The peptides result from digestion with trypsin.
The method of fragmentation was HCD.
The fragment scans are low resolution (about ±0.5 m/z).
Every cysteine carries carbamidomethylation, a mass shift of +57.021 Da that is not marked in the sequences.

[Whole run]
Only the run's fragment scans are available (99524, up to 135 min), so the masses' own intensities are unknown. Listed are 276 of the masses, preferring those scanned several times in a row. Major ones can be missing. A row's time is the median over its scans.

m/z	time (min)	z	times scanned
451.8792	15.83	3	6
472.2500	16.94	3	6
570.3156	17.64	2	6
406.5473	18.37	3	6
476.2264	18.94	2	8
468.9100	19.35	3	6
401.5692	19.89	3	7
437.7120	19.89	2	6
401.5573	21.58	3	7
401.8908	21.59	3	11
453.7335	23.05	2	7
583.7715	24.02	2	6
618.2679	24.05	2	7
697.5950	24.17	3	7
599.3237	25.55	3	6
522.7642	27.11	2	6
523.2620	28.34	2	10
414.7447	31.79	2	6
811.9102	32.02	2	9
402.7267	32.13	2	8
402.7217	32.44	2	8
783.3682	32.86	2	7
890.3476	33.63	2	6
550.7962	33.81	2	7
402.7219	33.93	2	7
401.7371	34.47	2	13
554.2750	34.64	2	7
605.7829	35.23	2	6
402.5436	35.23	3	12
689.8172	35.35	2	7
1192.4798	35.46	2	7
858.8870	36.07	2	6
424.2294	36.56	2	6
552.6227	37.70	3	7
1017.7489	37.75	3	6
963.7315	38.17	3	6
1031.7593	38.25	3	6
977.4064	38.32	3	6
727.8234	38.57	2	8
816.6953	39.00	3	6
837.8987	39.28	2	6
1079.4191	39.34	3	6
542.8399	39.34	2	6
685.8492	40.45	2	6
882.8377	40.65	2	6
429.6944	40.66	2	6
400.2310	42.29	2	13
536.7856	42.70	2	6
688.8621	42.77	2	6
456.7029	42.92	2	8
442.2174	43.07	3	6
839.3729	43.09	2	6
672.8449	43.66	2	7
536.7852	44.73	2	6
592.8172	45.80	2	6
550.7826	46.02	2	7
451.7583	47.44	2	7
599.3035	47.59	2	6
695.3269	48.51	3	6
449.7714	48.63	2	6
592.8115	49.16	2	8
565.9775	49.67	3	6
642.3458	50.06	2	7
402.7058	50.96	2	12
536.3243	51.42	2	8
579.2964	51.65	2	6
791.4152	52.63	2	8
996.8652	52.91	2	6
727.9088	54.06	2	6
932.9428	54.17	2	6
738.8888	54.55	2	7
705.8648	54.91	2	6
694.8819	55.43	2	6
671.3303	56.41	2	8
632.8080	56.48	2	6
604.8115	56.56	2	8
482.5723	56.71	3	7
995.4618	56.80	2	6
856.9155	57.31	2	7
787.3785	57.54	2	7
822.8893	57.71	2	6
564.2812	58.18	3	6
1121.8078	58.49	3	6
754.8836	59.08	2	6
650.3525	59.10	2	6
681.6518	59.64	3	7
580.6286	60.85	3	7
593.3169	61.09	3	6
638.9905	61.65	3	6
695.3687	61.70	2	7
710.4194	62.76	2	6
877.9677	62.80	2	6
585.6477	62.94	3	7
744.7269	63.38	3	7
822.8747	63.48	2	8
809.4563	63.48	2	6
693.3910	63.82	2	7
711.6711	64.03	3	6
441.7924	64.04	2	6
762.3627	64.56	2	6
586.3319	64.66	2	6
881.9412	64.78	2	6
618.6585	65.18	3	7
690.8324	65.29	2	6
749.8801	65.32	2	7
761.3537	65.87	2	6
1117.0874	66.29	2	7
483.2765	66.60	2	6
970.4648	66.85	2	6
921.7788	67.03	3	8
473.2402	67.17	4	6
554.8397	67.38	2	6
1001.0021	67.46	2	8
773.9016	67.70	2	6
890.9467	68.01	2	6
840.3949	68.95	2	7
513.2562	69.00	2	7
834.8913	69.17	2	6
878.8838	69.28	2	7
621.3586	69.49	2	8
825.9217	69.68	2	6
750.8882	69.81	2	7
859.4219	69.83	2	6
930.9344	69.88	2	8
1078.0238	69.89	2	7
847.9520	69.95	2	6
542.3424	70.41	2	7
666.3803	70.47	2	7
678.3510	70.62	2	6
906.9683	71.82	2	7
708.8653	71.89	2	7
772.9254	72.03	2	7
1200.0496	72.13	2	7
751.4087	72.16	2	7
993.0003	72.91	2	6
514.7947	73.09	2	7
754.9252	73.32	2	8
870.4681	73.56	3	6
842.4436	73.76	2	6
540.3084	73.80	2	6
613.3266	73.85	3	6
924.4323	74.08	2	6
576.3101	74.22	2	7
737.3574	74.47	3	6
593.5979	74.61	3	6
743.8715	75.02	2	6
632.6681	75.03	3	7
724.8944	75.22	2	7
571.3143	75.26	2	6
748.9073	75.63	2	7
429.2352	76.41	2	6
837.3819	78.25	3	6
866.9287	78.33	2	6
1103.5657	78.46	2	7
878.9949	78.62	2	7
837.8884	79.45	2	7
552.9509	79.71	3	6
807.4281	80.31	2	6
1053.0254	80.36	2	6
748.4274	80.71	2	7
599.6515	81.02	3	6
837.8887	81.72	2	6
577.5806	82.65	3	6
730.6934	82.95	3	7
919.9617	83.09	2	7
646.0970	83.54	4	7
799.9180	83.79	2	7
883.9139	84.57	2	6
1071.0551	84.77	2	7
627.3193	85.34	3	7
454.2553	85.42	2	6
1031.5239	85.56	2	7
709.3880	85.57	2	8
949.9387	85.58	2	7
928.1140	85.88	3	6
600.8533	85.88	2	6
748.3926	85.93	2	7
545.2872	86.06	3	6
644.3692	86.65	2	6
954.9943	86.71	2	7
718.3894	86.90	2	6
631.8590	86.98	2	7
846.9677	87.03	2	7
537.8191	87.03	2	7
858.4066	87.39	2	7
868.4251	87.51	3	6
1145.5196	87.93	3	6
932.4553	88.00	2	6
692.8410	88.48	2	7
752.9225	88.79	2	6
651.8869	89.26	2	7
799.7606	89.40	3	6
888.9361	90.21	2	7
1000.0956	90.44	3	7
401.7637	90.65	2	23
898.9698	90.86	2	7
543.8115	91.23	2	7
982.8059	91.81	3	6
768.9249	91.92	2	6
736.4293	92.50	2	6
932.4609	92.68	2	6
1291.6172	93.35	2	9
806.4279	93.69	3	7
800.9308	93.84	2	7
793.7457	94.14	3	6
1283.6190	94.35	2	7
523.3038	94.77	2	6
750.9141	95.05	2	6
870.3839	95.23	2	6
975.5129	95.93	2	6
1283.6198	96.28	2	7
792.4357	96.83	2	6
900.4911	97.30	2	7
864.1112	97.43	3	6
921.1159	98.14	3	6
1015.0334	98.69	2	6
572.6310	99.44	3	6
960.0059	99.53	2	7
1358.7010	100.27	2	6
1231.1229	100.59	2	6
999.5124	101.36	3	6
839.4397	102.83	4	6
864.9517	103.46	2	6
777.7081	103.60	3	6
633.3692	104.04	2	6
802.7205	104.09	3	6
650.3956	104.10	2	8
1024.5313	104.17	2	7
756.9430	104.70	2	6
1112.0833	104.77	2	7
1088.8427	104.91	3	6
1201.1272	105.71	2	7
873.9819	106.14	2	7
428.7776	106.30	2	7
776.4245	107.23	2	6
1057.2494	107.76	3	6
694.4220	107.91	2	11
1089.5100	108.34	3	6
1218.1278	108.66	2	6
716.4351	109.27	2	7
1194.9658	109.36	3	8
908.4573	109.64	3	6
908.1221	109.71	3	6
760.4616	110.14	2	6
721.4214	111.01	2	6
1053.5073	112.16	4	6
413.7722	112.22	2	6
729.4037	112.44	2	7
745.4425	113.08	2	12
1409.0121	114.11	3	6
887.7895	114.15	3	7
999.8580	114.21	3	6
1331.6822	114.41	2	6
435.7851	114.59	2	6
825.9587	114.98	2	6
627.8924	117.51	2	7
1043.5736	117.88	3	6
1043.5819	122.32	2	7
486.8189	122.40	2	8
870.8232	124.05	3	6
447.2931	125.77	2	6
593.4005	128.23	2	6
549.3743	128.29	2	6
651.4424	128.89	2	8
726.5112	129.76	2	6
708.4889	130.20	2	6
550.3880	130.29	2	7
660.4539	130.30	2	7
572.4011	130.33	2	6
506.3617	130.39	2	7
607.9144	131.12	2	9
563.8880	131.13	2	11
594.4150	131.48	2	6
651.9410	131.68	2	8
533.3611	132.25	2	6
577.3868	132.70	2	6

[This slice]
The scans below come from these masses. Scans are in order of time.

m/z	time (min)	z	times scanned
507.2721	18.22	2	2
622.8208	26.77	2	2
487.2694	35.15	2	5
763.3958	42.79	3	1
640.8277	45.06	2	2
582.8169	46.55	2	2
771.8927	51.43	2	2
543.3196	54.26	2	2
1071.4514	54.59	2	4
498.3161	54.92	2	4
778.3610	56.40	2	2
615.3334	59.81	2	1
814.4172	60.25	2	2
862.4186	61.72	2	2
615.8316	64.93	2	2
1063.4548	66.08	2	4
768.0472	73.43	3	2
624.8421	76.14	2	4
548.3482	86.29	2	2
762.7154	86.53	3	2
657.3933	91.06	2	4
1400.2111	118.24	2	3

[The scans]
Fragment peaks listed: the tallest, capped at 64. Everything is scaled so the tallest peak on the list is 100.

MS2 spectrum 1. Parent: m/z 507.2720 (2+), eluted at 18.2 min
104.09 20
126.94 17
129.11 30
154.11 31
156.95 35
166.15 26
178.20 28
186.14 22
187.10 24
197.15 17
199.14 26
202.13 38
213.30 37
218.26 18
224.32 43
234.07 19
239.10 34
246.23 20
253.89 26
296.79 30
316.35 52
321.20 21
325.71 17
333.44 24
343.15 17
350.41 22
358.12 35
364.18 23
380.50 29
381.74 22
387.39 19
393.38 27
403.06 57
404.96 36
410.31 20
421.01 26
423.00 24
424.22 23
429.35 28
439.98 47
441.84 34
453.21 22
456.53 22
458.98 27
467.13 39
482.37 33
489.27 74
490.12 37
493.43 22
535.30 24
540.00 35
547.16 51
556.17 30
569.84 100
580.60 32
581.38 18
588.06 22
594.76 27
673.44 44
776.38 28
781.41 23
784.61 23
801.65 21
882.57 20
Fragment annotation: -
Candidate: no reliable match

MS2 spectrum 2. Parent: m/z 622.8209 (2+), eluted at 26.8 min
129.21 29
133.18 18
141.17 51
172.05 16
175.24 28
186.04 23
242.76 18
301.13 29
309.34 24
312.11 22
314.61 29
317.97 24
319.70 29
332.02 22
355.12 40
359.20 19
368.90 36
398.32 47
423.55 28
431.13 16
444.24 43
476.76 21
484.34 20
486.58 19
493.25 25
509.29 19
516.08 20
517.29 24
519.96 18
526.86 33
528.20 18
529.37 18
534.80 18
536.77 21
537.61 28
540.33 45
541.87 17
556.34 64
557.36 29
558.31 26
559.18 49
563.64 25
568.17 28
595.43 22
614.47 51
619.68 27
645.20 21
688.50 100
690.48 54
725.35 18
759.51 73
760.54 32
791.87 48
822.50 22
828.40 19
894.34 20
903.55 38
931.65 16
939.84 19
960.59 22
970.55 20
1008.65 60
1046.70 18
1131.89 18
Fragment annotation:
m/z 175.24: y1
m/z 517.29: y5
m/z 688.50: y8
m/z 759.51: y9
m/z 903.55: y11
m/z 960.59: y12
m/z 760.54: y9 M+1
Candidate: IGGGGGSAGGGAIGTR [0.99]

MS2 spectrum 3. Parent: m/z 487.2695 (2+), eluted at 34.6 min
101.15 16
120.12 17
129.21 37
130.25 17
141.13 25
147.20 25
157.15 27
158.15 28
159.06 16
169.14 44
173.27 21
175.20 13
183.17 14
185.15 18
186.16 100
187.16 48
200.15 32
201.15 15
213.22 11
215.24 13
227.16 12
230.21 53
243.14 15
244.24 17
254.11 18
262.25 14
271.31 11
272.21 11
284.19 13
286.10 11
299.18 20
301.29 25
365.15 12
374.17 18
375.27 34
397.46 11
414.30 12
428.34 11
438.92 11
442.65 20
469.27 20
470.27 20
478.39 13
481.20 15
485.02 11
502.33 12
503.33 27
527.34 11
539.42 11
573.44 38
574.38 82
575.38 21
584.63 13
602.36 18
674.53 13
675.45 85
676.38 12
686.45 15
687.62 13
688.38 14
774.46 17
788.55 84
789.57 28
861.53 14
Fragment annotation:
m/z 147.20: y1
m/z 262.25: y2
m/z 375.27: y3
m/z 503.33: y4
m/z 574.38: y5
m/z 675.45: y6
m/z 788.55: y7
m/z 186.16: b2
m/z 299.18: b3
m/z 129.21: y1-H2O
m/z 244.24: y2-H2O
m/z 169.14: b2-NH3
m/z 158.15: a2
m/z 271.31: a3
m/z 478.39: parent-H2O^2
m/z 575.38: y5 M+1
m/z 676.38: y6 M+1
m/z 789.57: y7 M+1
Candidate: ANLTAQIN[Deamidated]K [0.80] or ANLTAQ[Deamidated]INK [0.15]
The site of the modification is ambiguous.

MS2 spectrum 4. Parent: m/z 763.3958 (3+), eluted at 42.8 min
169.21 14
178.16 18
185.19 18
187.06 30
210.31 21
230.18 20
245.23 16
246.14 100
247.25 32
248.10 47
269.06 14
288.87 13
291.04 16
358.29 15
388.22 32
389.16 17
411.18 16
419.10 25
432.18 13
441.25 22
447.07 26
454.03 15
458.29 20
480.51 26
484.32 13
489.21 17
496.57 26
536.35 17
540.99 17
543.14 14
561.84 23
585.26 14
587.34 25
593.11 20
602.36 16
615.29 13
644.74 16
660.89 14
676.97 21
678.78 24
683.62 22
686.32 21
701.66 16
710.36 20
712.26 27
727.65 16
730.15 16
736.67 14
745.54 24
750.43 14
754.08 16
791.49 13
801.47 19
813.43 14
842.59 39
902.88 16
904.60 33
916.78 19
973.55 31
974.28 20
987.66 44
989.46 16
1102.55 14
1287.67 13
Fragment annotation:
m/z 246.14: y2
m/z 602.36: y5
m/z 801.47: y7
m/z 987.66: y9
m/z 1287.67: y12
m/z 644.74: y12^2
m/z 750.43: y14^2
m/z 973.55: y18^2
m/z 458.29: b4
m/z 585.26: y5-NH3
m/z 842.59: y16-H2O^2
m/z 441.25: b4-NH3
m/z 587.34: b5 or b11^2
Candidate: ITKDETTIVDGKGEQAQIDAR [0.99]

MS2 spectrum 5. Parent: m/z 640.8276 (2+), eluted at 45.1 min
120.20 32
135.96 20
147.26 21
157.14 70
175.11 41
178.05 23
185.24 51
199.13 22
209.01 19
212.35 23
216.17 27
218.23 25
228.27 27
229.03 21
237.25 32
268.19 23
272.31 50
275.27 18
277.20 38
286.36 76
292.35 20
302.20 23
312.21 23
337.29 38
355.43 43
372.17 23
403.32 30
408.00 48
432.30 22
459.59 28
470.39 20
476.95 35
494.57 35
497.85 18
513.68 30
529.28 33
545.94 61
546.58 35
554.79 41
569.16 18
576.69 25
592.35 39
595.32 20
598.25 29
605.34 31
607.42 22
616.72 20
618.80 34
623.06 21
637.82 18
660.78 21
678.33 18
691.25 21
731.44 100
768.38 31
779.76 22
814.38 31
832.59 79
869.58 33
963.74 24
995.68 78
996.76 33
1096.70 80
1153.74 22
Fragment annotation:
m/z 175.11: y1
m/z 272.31: y2
m/z 529.28: y5
m/z 616.72: y6
m/z 731.44: y7
m/z 832.59: y8
m/z 995.68: y9
m/z 1096.70: y10
m/z 605.34: y11^2
m/z 185.24: b2
m/z 286.36: b3
m/z 268.19: b3-H2O
m/z 157.14: a2 or y1-H2O
m/z 135.96: Imm-Y
m/z 996.76: y9 M+1
Candidate: ALTYTDSGTVPR [0.99]

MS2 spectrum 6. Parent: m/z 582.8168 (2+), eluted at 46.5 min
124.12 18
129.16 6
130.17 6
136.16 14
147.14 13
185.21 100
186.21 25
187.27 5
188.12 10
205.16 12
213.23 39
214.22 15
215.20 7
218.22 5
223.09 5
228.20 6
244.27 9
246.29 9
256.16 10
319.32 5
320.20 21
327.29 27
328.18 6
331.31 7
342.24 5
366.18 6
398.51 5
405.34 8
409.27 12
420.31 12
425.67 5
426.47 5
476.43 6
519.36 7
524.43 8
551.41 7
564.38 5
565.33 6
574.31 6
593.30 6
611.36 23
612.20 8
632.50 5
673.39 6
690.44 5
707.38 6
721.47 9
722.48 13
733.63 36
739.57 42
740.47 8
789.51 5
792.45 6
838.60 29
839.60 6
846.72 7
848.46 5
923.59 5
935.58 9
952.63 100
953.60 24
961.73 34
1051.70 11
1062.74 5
Fragment annotation:
m/z 147.14: y1
m/z 246.29: y2
m/z 524.43: y4
m/z 611.36: y5
m/z 739.57: y6
m/z 838.60: y7
m/z 952.63: y8
m/z 1051.70: y9
m/z 213.23: b2
m/z 327.29: b3
m/z 426.47: b4
m/z 129.16: y1-H2O
m/z 228.20: y2-H2O
m/z 593.30: y5-H2O
m/z 721.47: y6-H2O
m/z 722.48: y6-NH3
m/z 935.58: y8-NH3
m/z 185.21: a2
m/z 398.51: a4
m/z 409.27: y3 or b4-NH3
m/z 136.16: Imm-Y
m/z 612.20: y5 M+1
m/z 740.47: y6 M+1
m/z 839.60: y7 M+1
m/z 953.60: y8 M+1
Candidate: LVNVQSDYVK [0.99]

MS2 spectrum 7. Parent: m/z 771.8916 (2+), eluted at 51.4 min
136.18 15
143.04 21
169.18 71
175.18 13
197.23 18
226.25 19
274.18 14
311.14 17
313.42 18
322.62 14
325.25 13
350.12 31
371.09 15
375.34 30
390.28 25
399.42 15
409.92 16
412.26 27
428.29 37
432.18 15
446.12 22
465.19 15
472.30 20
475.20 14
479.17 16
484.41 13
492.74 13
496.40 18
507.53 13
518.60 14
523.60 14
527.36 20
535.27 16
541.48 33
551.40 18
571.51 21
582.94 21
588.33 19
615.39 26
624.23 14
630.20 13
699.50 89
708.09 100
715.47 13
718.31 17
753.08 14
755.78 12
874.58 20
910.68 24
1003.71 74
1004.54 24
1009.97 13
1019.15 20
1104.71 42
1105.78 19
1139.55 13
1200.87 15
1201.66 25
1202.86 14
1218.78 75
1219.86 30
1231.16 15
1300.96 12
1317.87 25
Fragment annotation:
m/z 175.18: y1
m/z 375.34: y3
m/z 874.58: y8
m/z 1003.71: y9
m/z 1104.71: y10
m/z 1218.78: y11
m/z 1317.87: y12
m/z 708.09: y13^2
m/z 226.25: b3
m/z 325.25: b4
m/z 1004.54: y9 M+1
m/z 1105.78: y10 M+1
m/z 1219.86: y11 M+1
Candidate: GAPVNTETGELVAER [0.99]

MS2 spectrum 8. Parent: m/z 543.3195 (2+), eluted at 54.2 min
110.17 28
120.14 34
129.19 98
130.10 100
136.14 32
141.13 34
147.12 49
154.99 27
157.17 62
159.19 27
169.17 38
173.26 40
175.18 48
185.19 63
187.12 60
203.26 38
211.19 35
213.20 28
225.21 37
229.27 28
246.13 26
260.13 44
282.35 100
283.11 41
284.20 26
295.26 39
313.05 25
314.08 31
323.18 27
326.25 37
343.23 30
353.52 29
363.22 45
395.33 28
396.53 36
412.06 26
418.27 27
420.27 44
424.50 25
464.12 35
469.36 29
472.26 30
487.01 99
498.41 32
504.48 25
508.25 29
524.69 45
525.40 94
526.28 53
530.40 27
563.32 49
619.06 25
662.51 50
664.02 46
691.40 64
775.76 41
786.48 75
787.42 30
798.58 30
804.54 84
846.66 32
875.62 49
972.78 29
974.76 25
Fragment annotation:
m/z 175.18: y1
m/z 563.32: y5
m/z 691.40: y6
m/z 804.54: y7
m/z 875.62: y8
m/z 972.78: y9
m/z 487.01: y9^2
m/z 211.19: b2
m/z 395.33: b4
m/z 157.17: y1-H2O
m/z 282.35: y5^2 or b3
Candidate: IPALQSTLSR [0.99]

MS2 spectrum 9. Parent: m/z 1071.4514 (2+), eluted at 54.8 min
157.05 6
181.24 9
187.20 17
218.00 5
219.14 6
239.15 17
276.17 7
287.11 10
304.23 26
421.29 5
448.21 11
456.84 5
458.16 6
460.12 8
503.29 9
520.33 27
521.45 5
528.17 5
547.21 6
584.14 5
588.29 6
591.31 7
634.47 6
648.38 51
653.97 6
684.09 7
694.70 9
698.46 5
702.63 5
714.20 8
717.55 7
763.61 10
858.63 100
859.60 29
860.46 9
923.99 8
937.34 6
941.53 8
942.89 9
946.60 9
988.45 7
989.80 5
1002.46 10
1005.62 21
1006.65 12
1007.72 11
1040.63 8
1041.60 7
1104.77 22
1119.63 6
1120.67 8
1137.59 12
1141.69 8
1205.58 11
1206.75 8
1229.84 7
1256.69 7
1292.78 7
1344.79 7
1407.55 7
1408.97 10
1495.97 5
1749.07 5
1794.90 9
Fragment annotation:
m/z 304.23: y2
m/z 520.33: y4
m/z 591.31: y5
m/z 648.38: y6
m/z 858.63: y8
m/z 1005.62: y9
m/z 1104.77: y10
m/z 1205.58: y11
m/z 1292.78: y12
m/z 547.21: b5
m/z 634.47: b6
m/z 937.34: b9
m/z 1137.59: b11
m/z 503.29: y4-NH3
m/z 988.45: y9-NH3
m/z 1794.90: y17-H2O
m/z 1119.63: b11-H2O
m/z 187.20: a2
m/z 521.45: y4 M+1
m/z 859.60: y8 M+1
m/z 1006.65: y9 M+1
m/z 1206.75: y11 M+1
Candidate: DVDCGSTDSTVM[Oxidation]PLGATDER [0.99]

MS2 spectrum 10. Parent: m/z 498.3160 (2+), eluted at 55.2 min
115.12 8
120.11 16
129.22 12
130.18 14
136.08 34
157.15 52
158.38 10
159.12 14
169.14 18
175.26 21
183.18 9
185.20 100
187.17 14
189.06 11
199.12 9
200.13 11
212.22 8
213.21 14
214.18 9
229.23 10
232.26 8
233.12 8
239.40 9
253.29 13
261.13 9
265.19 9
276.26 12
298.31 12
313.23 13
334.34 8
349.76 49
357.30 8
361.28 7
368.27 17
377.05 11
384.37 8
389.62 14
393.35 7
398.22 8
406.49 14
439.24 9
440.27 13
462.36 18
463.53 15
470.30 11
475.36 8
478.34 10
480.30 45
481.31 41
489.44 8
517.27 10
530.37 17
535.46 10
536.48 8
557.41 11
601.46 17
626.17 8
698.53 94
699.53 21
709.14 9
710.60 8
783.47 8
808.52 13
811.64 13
Fragment annotation:
m/z 530.37: y5
m/z 601.46: y6
m/z 698.53: y7
m/z 349.76: y7^2
m/z 811.64: y8
m/z 406.49: y8^2
m/z 185.20: b2
m/z 298.31: b3
m/z 129.22: y1-H2O
m/z 130.18: y1-NH3
m/z 157.15: a2
m/z 489.44: parent-H2O^2
m/z 699.53: y7 M+1
Candidate: ALLPAAQIAK [0.98]

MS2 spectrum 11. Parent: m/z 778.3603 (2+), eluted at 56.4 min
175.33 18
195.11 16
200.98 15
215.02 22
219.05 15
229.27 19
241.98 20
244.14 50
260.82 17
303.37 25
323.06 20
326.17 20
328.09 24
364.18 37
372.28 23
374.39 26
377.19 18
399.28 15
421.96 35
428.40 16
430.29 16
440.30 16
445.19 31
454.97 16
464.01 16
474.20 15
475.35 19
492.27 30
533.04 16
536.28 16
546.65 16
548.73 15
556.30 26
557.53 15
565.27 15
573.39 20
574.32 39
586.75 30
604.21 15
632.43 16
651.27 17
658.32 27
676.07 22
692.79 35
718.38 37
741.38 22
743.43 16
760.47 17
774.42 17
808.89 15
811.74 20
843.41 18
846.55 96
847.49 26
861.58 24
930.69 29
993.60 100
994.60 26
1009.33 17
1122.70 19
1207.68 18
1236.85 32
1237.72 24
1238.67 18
Fragment annotation:
m/z 175.33: y1
m/z 303.37: y2
m/z 374.39: y3
m/z 475.35: y4
m/z 718.38: y6
m/z 846.55: y8
m/z 993.60: y9
m/z 533.04: y10^2
m/z 1236.85: y12
m/z 692.79: y13^2
m/z 492.27: b5
m/z 573.39: y5-NH3
m/z 474.20: b5-H2O
m/z 847.49: y8 M+1
m/z 994.60: y9 M+1
m/z 1237.72: y12 M+1
Candidate: ATFDGAFGAQDTAQR [0.99]

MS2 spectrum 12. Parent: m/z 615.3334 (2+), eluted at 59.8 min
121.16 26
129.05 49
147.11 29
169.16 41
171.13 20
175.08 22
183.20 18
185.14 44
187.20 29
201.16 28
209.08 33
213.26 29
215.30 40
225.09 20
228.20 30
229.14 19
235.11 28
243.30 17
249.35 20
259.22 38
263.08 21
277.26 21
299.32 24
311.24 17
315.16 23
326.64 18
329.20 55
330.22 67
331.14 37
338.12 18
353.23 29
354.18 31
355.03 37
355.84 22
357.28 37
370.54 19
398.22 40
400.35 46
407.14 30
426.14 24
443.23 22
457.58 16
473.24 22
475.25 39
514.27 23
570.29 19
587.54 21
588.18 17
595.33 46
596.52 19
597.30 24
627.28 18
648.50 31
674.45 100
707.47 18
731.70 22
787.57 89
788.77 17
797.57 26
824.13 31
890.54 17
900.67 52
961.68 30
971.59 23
Fragment annotation:
m/z 175.08: y1
m/z 587.54: y5
m/z 674.45: y6
m/z 787.57: y7
m/z 900.67: y8
m/z 971.59: y9
m/z 259.22: b3
m/z 330.22: b4
m/z 443.23: b5
Candidate: SGNALLSGLQNR [0.99]

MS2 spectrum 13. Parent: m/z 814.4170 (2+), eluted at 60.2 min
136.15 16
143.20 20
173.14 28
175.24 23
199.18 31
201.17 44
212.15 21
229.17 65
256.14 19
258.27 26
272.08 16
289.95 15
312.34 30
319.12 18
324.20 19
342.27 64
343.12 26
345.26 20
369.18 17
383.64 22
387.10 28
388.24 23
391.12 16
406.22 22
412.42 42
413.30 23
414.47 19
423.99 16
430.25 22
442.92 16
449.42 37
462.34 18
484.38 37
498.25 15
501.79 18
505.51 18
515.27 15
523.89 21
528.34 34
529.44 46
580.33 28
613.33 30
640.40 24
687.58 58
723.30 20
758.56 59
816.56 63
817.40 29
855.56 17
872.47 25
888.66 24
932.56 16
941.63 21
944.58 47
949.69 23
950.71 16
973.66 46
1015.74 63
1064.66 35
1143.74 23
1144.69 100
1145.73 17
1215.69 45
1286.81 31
Fragment annotation:
m/z 175.24: y1
m/z 462.34: y4
m/z 687.58: y6
m/z 816.56: y7
m/z 944.58: y8
m/z 1015.74: y9
m/z 1144.69: y10
m/z 1215.69: y11
m/z 1286.81: y12
m/z 229.17: b2
m/z 342.27: b3
m/z 413.30: b4
m/z 484.38: b5
m/z 613.33: b6
m/z 941.63: b9
m/z 258.27: y2-H2O
m/z 324.20: b3-H2O
m/z 201.17: a2
m/z 817.40: y7 M+1
m/z 1145.73: y10 M+1
Candidate: DILAAEAQEPQSVTR [0.99]

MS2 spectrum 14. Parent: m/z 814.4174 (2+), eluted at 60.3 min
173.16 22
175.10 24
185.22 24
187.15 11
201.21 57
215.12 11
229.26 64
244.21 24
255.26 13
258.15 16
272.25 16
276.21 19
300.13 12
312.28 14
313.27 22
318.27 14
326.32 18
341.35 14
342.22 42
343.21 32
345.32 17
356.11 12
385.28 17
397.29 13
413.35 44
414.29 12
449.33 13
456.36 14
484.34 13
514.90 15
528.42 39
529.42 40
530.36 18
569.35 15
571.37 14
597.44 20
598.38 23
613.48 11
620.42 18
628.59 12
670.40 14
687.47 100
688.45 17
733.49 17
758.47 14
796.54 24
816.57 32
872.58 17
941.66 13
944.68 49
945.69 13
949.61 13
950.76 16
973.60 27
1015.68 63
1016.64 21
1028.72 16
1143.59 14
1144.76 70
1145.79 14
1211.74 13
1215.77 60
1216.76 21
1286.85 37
Same precursor as scan 13 and at about the same time. Shared peaks include scan 13's b9, y6, y7, y8, y9, y10, y11 and y12.
Fragment annotation:
m/z 276.21: y2
m/z 687.47: y6
m/z 816.57: y7
m/z 944.68: y8
m/z 1015.68: y9
m/z 1144.76: y10
m/z 1215.77: y11
m/z 1286.85: y12
m/z 229.26: b2
m/z 342.22: b3
m/z 413.35: b4
m/z 484.34: b5
m/z 613.48: b6
m/z 941.66: b9
m/z 201.21: a2
m/z 385.28: a4
m/z 456.36: a5
m/z 414.29: b4 M+1
m/z 688.45: y6 M+1
m/z 945.69: y8 M+1
m/z 1016.64: y9 M+1
m/z 1145.79: y10 M+1
m/z 1216.76: y11 M+1
Candidate: DILAAEAQEPQSVTR [0.99]

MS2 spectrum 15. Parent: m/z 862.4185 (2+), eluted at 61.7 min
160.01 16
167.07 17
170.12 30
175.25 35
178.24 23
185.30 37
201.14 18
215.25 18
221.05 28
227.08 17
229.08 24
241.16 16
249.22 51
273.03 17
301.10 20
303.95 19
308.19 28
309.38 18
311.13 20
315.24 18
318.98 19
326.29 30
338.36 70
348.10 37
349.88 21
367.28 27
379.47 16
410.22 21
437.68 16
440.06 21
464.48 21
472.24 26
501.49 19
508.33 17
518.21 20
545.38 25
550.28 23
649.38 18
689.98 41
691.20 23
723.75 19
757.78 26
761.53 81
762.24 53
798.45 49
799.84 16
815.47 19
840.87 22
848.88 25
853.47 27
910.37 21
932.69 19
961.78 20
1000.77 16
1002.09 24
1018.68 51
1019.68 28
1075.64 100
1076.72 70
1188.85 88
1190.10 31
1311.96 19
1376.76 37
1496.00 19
Fragment annotation:
m/z 175.25: y1
m/z 338.36: y2
m/z 550.28: y4
m/z 761.53: y6
m/z 1018.68: y9
m/z 1075.64: y10
m/z 1188.85: y11
m/z 1496.00: y14
m/z 649.38: b6
m/z 201.14: a2
m/z 508.33: a5
m/z 853.47: parent-H2O^2
m/z 1019.68: y9 M+1
m/z 1076.72: y10 M+1
Candidate: VESGYIGGTVPNPDYR [0.99]

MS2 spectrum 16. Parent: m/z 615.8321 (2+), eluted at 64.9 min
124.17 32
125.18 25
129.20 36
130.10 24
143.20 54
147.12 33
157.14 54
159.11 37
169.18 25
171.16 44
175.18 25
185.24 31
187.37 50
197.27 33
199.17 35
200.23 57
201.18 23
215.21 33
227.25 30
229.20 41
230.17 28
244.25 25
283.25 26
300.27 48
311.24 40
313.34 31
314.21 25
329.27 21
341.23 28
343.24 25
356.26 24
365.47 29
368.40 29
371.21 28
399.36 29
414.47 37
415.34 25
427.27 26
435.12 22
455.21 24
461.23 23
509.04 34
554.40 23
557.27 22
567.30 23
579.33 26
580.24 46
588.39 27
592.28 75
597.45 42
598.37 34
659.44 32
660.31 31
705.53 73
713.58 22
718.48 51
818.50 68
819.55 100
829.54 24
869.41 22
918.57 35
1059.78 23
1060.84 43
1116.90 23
Fragment annotation:
m/z 147.12: y1
m/z 592.28: y6
m/z 705.53: y7
m/z 818.50: y8
m/z 1060.84: y10
m/z 171.16: b2
m/z 300.27: b3
m/z 129.20: y1-H2O
m/z 143.20: a2
Candidate: AVELLLGSEDGK [0.99]

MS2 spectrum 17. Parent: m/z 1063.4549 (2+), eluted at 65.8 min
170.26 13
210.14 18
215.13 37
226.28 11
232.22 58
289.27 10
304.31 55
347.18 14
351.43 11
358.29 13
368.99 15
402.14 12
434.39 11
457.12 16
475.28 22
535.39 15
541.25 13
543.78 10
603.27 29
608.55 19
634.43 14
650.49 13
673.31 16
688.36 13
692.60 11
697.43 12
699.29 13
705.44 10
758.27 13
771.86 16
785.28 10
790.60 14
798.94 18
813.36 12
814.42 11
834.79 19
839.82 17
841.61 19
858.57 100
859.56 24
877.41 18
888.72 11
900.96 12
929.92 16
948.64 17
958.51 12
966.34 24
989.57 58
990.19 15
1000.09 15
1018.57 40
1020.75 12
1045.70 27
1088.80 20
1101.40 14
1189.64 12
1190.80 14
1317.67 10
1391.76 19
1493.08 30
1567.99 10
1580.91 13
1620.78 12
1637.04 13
Compared with scan 9, the neutral mass is about 15.99 Da lighter. Recurring here: that scan's b6, y2 and y8. Shifted by that mass: scan 9's y9 to 989.57, y10 to 1088.80, y11 to 1189.64.
Fragment annotation:
m/z 304.31: y2
m/z 858.57: y8
m/z 989.57: y9
m/z 1088.80: y10
m/z 1189.64: y11
m/z 1391.76: y13
m/z 790.60: y15^2
m/z 215.13: b2
m/z 634.43: b6
m/z 841.61: y8-NH3
m/z 859.56: y8 M+1
Candidate: DVDCGSTDSTVMPLGATDER [0.99]

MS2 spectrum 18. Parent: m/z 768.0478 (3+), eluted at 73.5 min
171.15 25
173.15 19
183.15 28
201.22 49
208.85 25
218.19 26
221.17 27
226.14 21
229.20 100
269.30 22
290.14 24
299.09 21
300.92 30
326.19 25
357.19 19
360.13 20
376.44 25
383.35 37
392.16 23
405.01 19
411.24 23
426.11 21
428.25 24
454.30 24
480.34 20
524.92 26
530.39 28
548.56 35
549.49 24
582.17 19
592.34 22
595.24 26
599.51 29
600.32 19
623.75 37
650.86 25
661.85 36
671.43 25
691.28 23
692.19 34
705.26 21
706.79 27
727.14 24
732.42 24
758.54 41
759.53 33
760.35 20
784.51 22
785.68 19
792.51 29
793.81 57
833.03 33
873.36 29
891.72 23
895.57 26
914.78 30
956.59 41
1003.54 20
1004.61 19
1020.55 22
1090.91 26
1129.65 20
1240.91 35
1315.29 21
Fragment annotation:
m/z 792.51: y8
m/z 891.72: y9
m/z 1240.91: y12
m/z 793.81: y15^2
m/z 692.19: y19^3
m/z 229.20: b2
m/z 392.16: b3
m/z 706.79: b12^2
m/z 833.03: b15-H2O^2
m/z 201.22: a2
m/z 784.51: b14^2 or y15-H2O^2
Candidate: VEYPIDPTM[Oxidation]HVLVGDGSEVTK [0.90]

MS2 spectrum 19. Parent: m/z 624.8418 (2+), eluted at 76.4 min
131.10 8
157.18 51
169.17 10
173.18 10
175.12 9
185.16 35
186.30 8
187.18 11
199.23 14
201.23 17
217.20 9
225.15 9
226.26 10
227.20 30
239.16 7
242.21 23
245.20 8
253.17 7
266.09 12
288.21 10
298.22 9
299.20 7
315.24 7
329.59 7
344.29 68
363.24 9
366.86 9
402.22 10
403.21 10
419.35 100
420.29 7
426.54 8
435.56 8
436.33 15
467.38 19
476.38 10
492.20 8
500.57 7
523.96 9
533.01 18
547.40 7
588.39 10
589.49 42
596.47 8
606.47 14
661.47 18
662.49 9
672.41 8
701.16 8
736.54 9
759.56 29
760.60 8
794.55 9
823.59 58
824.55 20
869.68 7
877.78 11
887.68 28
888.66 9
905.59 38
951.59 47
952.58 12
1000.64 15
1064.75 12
Fragment annotation:
m/z 175.12: y1
m/z 419.35: y3
m/z 589.49: y5
m/z 736.54: y6
m/z 823.59: y7
m/z 951.59: y8
m/z 476.38: y8^2
m/z 1064.75: y9
m/z 533.01: y9^2
m/z 185.16: b2
m/z 298.22: b3
m/z 426.54: b4
m/z 157.18: a2 or y1-H2O
m/z 420.29: y3 M+1
m/z 824.55: y7 M+1
m/z 952.58: y8 M+1
Candidate: ALLQSM[Oxidation]GLPFR [0.99]

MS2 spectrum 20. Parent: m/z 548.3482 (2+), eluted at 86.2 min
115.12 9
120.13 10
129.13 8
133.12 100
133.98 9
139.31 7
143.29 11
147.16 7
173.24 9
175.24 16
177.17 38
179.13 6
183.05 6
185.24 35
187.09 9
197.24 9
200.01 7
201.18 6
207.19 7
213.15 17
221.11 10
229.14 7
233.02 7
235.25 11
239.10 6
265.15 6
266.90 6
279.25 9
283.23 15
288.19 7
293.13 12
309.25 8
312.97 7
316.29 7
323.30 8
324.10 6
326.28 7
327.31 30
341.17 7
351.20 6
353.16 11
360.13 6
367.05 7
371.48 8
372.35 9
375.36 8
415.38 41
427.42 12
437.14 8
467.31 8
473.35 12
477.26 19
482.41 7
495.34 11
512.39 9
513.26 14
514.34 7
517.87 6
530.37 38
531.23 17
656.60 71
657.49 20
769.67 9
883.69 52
Fragment annotation:
m/z 175.24: y1
m/z 288.19: y2
m/z 375.36: y3
m/z 656.60: y6
m/z 769.67: y7
m/z 883.69: y8
m/z 213.15: b2
m/z 327.31: b3
m/z 309.25: b3-H2O
m/z 185.24: a2
m/z 657.49: y6 M+1
Candidate: VINLPALSLR [0.99]

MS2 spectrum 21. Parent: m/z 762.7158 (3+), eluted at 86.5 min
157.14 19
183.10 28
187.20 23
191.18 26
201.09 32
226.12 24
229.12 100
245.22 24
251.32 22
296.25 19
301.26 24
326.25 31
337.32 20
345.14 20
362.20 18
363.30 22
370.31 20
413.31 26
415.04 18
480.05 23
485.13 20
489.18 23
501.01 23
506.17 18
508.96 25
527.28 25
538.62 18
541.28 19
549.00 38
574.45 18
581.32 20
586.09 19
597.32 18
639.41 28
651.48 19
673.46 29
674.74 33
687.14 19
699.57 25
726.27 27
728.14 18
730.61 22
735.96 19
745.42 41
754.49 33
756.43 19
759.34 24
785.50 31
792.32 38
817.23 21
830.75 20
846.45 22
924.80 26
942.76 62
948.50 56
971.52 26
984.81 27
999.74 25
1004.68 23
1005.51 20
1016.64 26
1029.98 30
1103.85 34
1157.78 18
Compared with scan 18, this peptide measures about 16.00 Da lighter. Shared peaks include that scan's b2 and y8. Shifted by that mass, divided by the ion's charge: that scan's y15^2 to 785.50.
Fragment annotation:
m/z 792.32: y8
m/z 1004.68: y10
m/z 1103.85: y11
m/z 785.50: y15^2
m/z 1029.98: y19^2
m/z 229.12: b2
m/z 489.18: b4
m/z 201.09: a2
Candidate: VEYPIDPTMHVLVGDGSEVTK [0.90]

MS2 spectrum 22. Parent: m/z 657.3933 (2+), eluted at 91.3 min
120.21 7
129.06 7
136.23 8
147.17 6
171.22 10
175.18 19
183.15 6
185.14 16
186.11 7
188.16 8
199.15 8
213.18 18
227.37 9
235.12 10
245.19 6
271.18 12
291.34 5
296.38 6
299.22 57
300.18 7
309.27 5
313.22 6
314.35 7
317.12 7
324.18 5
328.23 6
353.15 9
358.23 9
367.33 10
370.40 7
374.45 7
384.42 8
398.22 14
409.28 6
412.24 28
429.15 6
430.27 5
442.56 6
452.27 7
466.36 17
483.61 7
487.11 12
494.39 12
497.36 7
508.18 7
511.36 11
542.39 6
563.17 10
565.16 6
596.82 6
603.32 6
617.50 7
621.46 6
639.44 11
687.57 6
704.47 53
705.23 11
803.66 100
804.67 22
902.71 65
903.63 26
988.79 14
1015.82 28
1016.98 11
Fragment annotation:
m/z 175.18: y1
m/z 617.50: y5
m/z 704.47: y6
m/z 803.66: y7
m/z 902.71: y8
m/z 1015.82: y9
m/z 171.22: b2
m/z 299.22: b3
m/z 412.24: b4
m/z 511.36: b5
m/z 494.39: b5-NH3
m/z 271.18: a3
m/z 384.42: a4
m/z 804.67: y7 M+1
m/z 903.63: y8 M+1
m/z 1016.98: y9 M+1
Candidate: LGQLVVSSLLER [0.99]

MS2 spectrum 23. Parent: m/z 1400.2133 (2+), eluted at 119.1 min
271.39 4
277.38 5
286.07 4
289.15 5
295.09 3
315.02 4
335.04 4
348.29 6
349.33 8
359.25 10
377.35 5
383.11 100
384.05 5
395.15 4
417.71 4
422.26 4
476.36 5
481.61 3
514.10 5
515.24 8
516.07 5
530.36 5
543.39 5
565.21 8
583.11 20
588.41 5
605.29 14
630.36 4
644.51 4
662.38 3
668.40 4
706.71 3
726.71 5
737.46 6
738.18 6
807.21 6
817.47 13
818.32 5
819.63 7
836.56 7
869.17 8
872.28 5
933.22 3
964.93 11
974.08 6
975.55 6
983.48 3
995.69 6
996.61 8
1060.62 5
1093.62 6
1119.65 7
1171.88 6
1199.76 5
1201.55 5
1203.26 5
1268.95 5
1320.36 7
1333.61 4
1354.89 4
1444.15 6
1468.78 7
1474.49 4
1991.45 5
Fragment annotation: -
Candidate: no confident match

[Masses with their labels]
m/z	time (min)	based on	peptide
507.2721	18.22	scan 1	no label
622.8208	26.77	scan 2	IGGGGGSAGGGAIGTR
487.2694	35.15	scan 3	ANLTAQIN[Deamidated]K (site uncertain)
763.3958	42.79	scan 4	ITKDETTIVDGKGEQAQIDAR
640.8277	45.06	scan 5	ALTYTDSGTVPR
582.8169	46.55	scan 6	LVNVQSDYVK
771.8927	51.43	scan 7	GAPVNTETGELVAER
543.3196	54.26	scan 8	IPALQSTLSR
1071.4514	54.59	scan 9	DVDCGSTDSTVM[Oxidation]PLGATDER
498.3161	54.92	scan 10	ALLPAAQIAK
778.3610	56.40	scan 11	ATFDGAFGAQDTAQR
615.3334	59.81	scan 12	SGNALLSGLQNR
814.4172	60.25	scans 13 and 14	DILAAEAQEPQSVTR
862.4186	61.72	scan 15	VESGYIGGTVPNPDYR
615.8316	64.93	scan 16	AVELLLGSEDGK
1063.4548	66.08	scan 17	DVDCGSTDSTVMPLGATDER
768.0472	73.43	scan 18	VEYPIDPTM[Oxidation]HVLVGDGSEVTK
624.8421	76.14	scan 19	ALLQSM[Oxidation]GLPFR
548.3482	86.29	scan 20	VINLPALSLR
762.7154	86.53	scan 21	VEYPIDPTMHVLVGDGSEVTK
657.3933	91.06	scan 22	LGQLVVSSLLER
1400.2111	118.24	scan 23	no label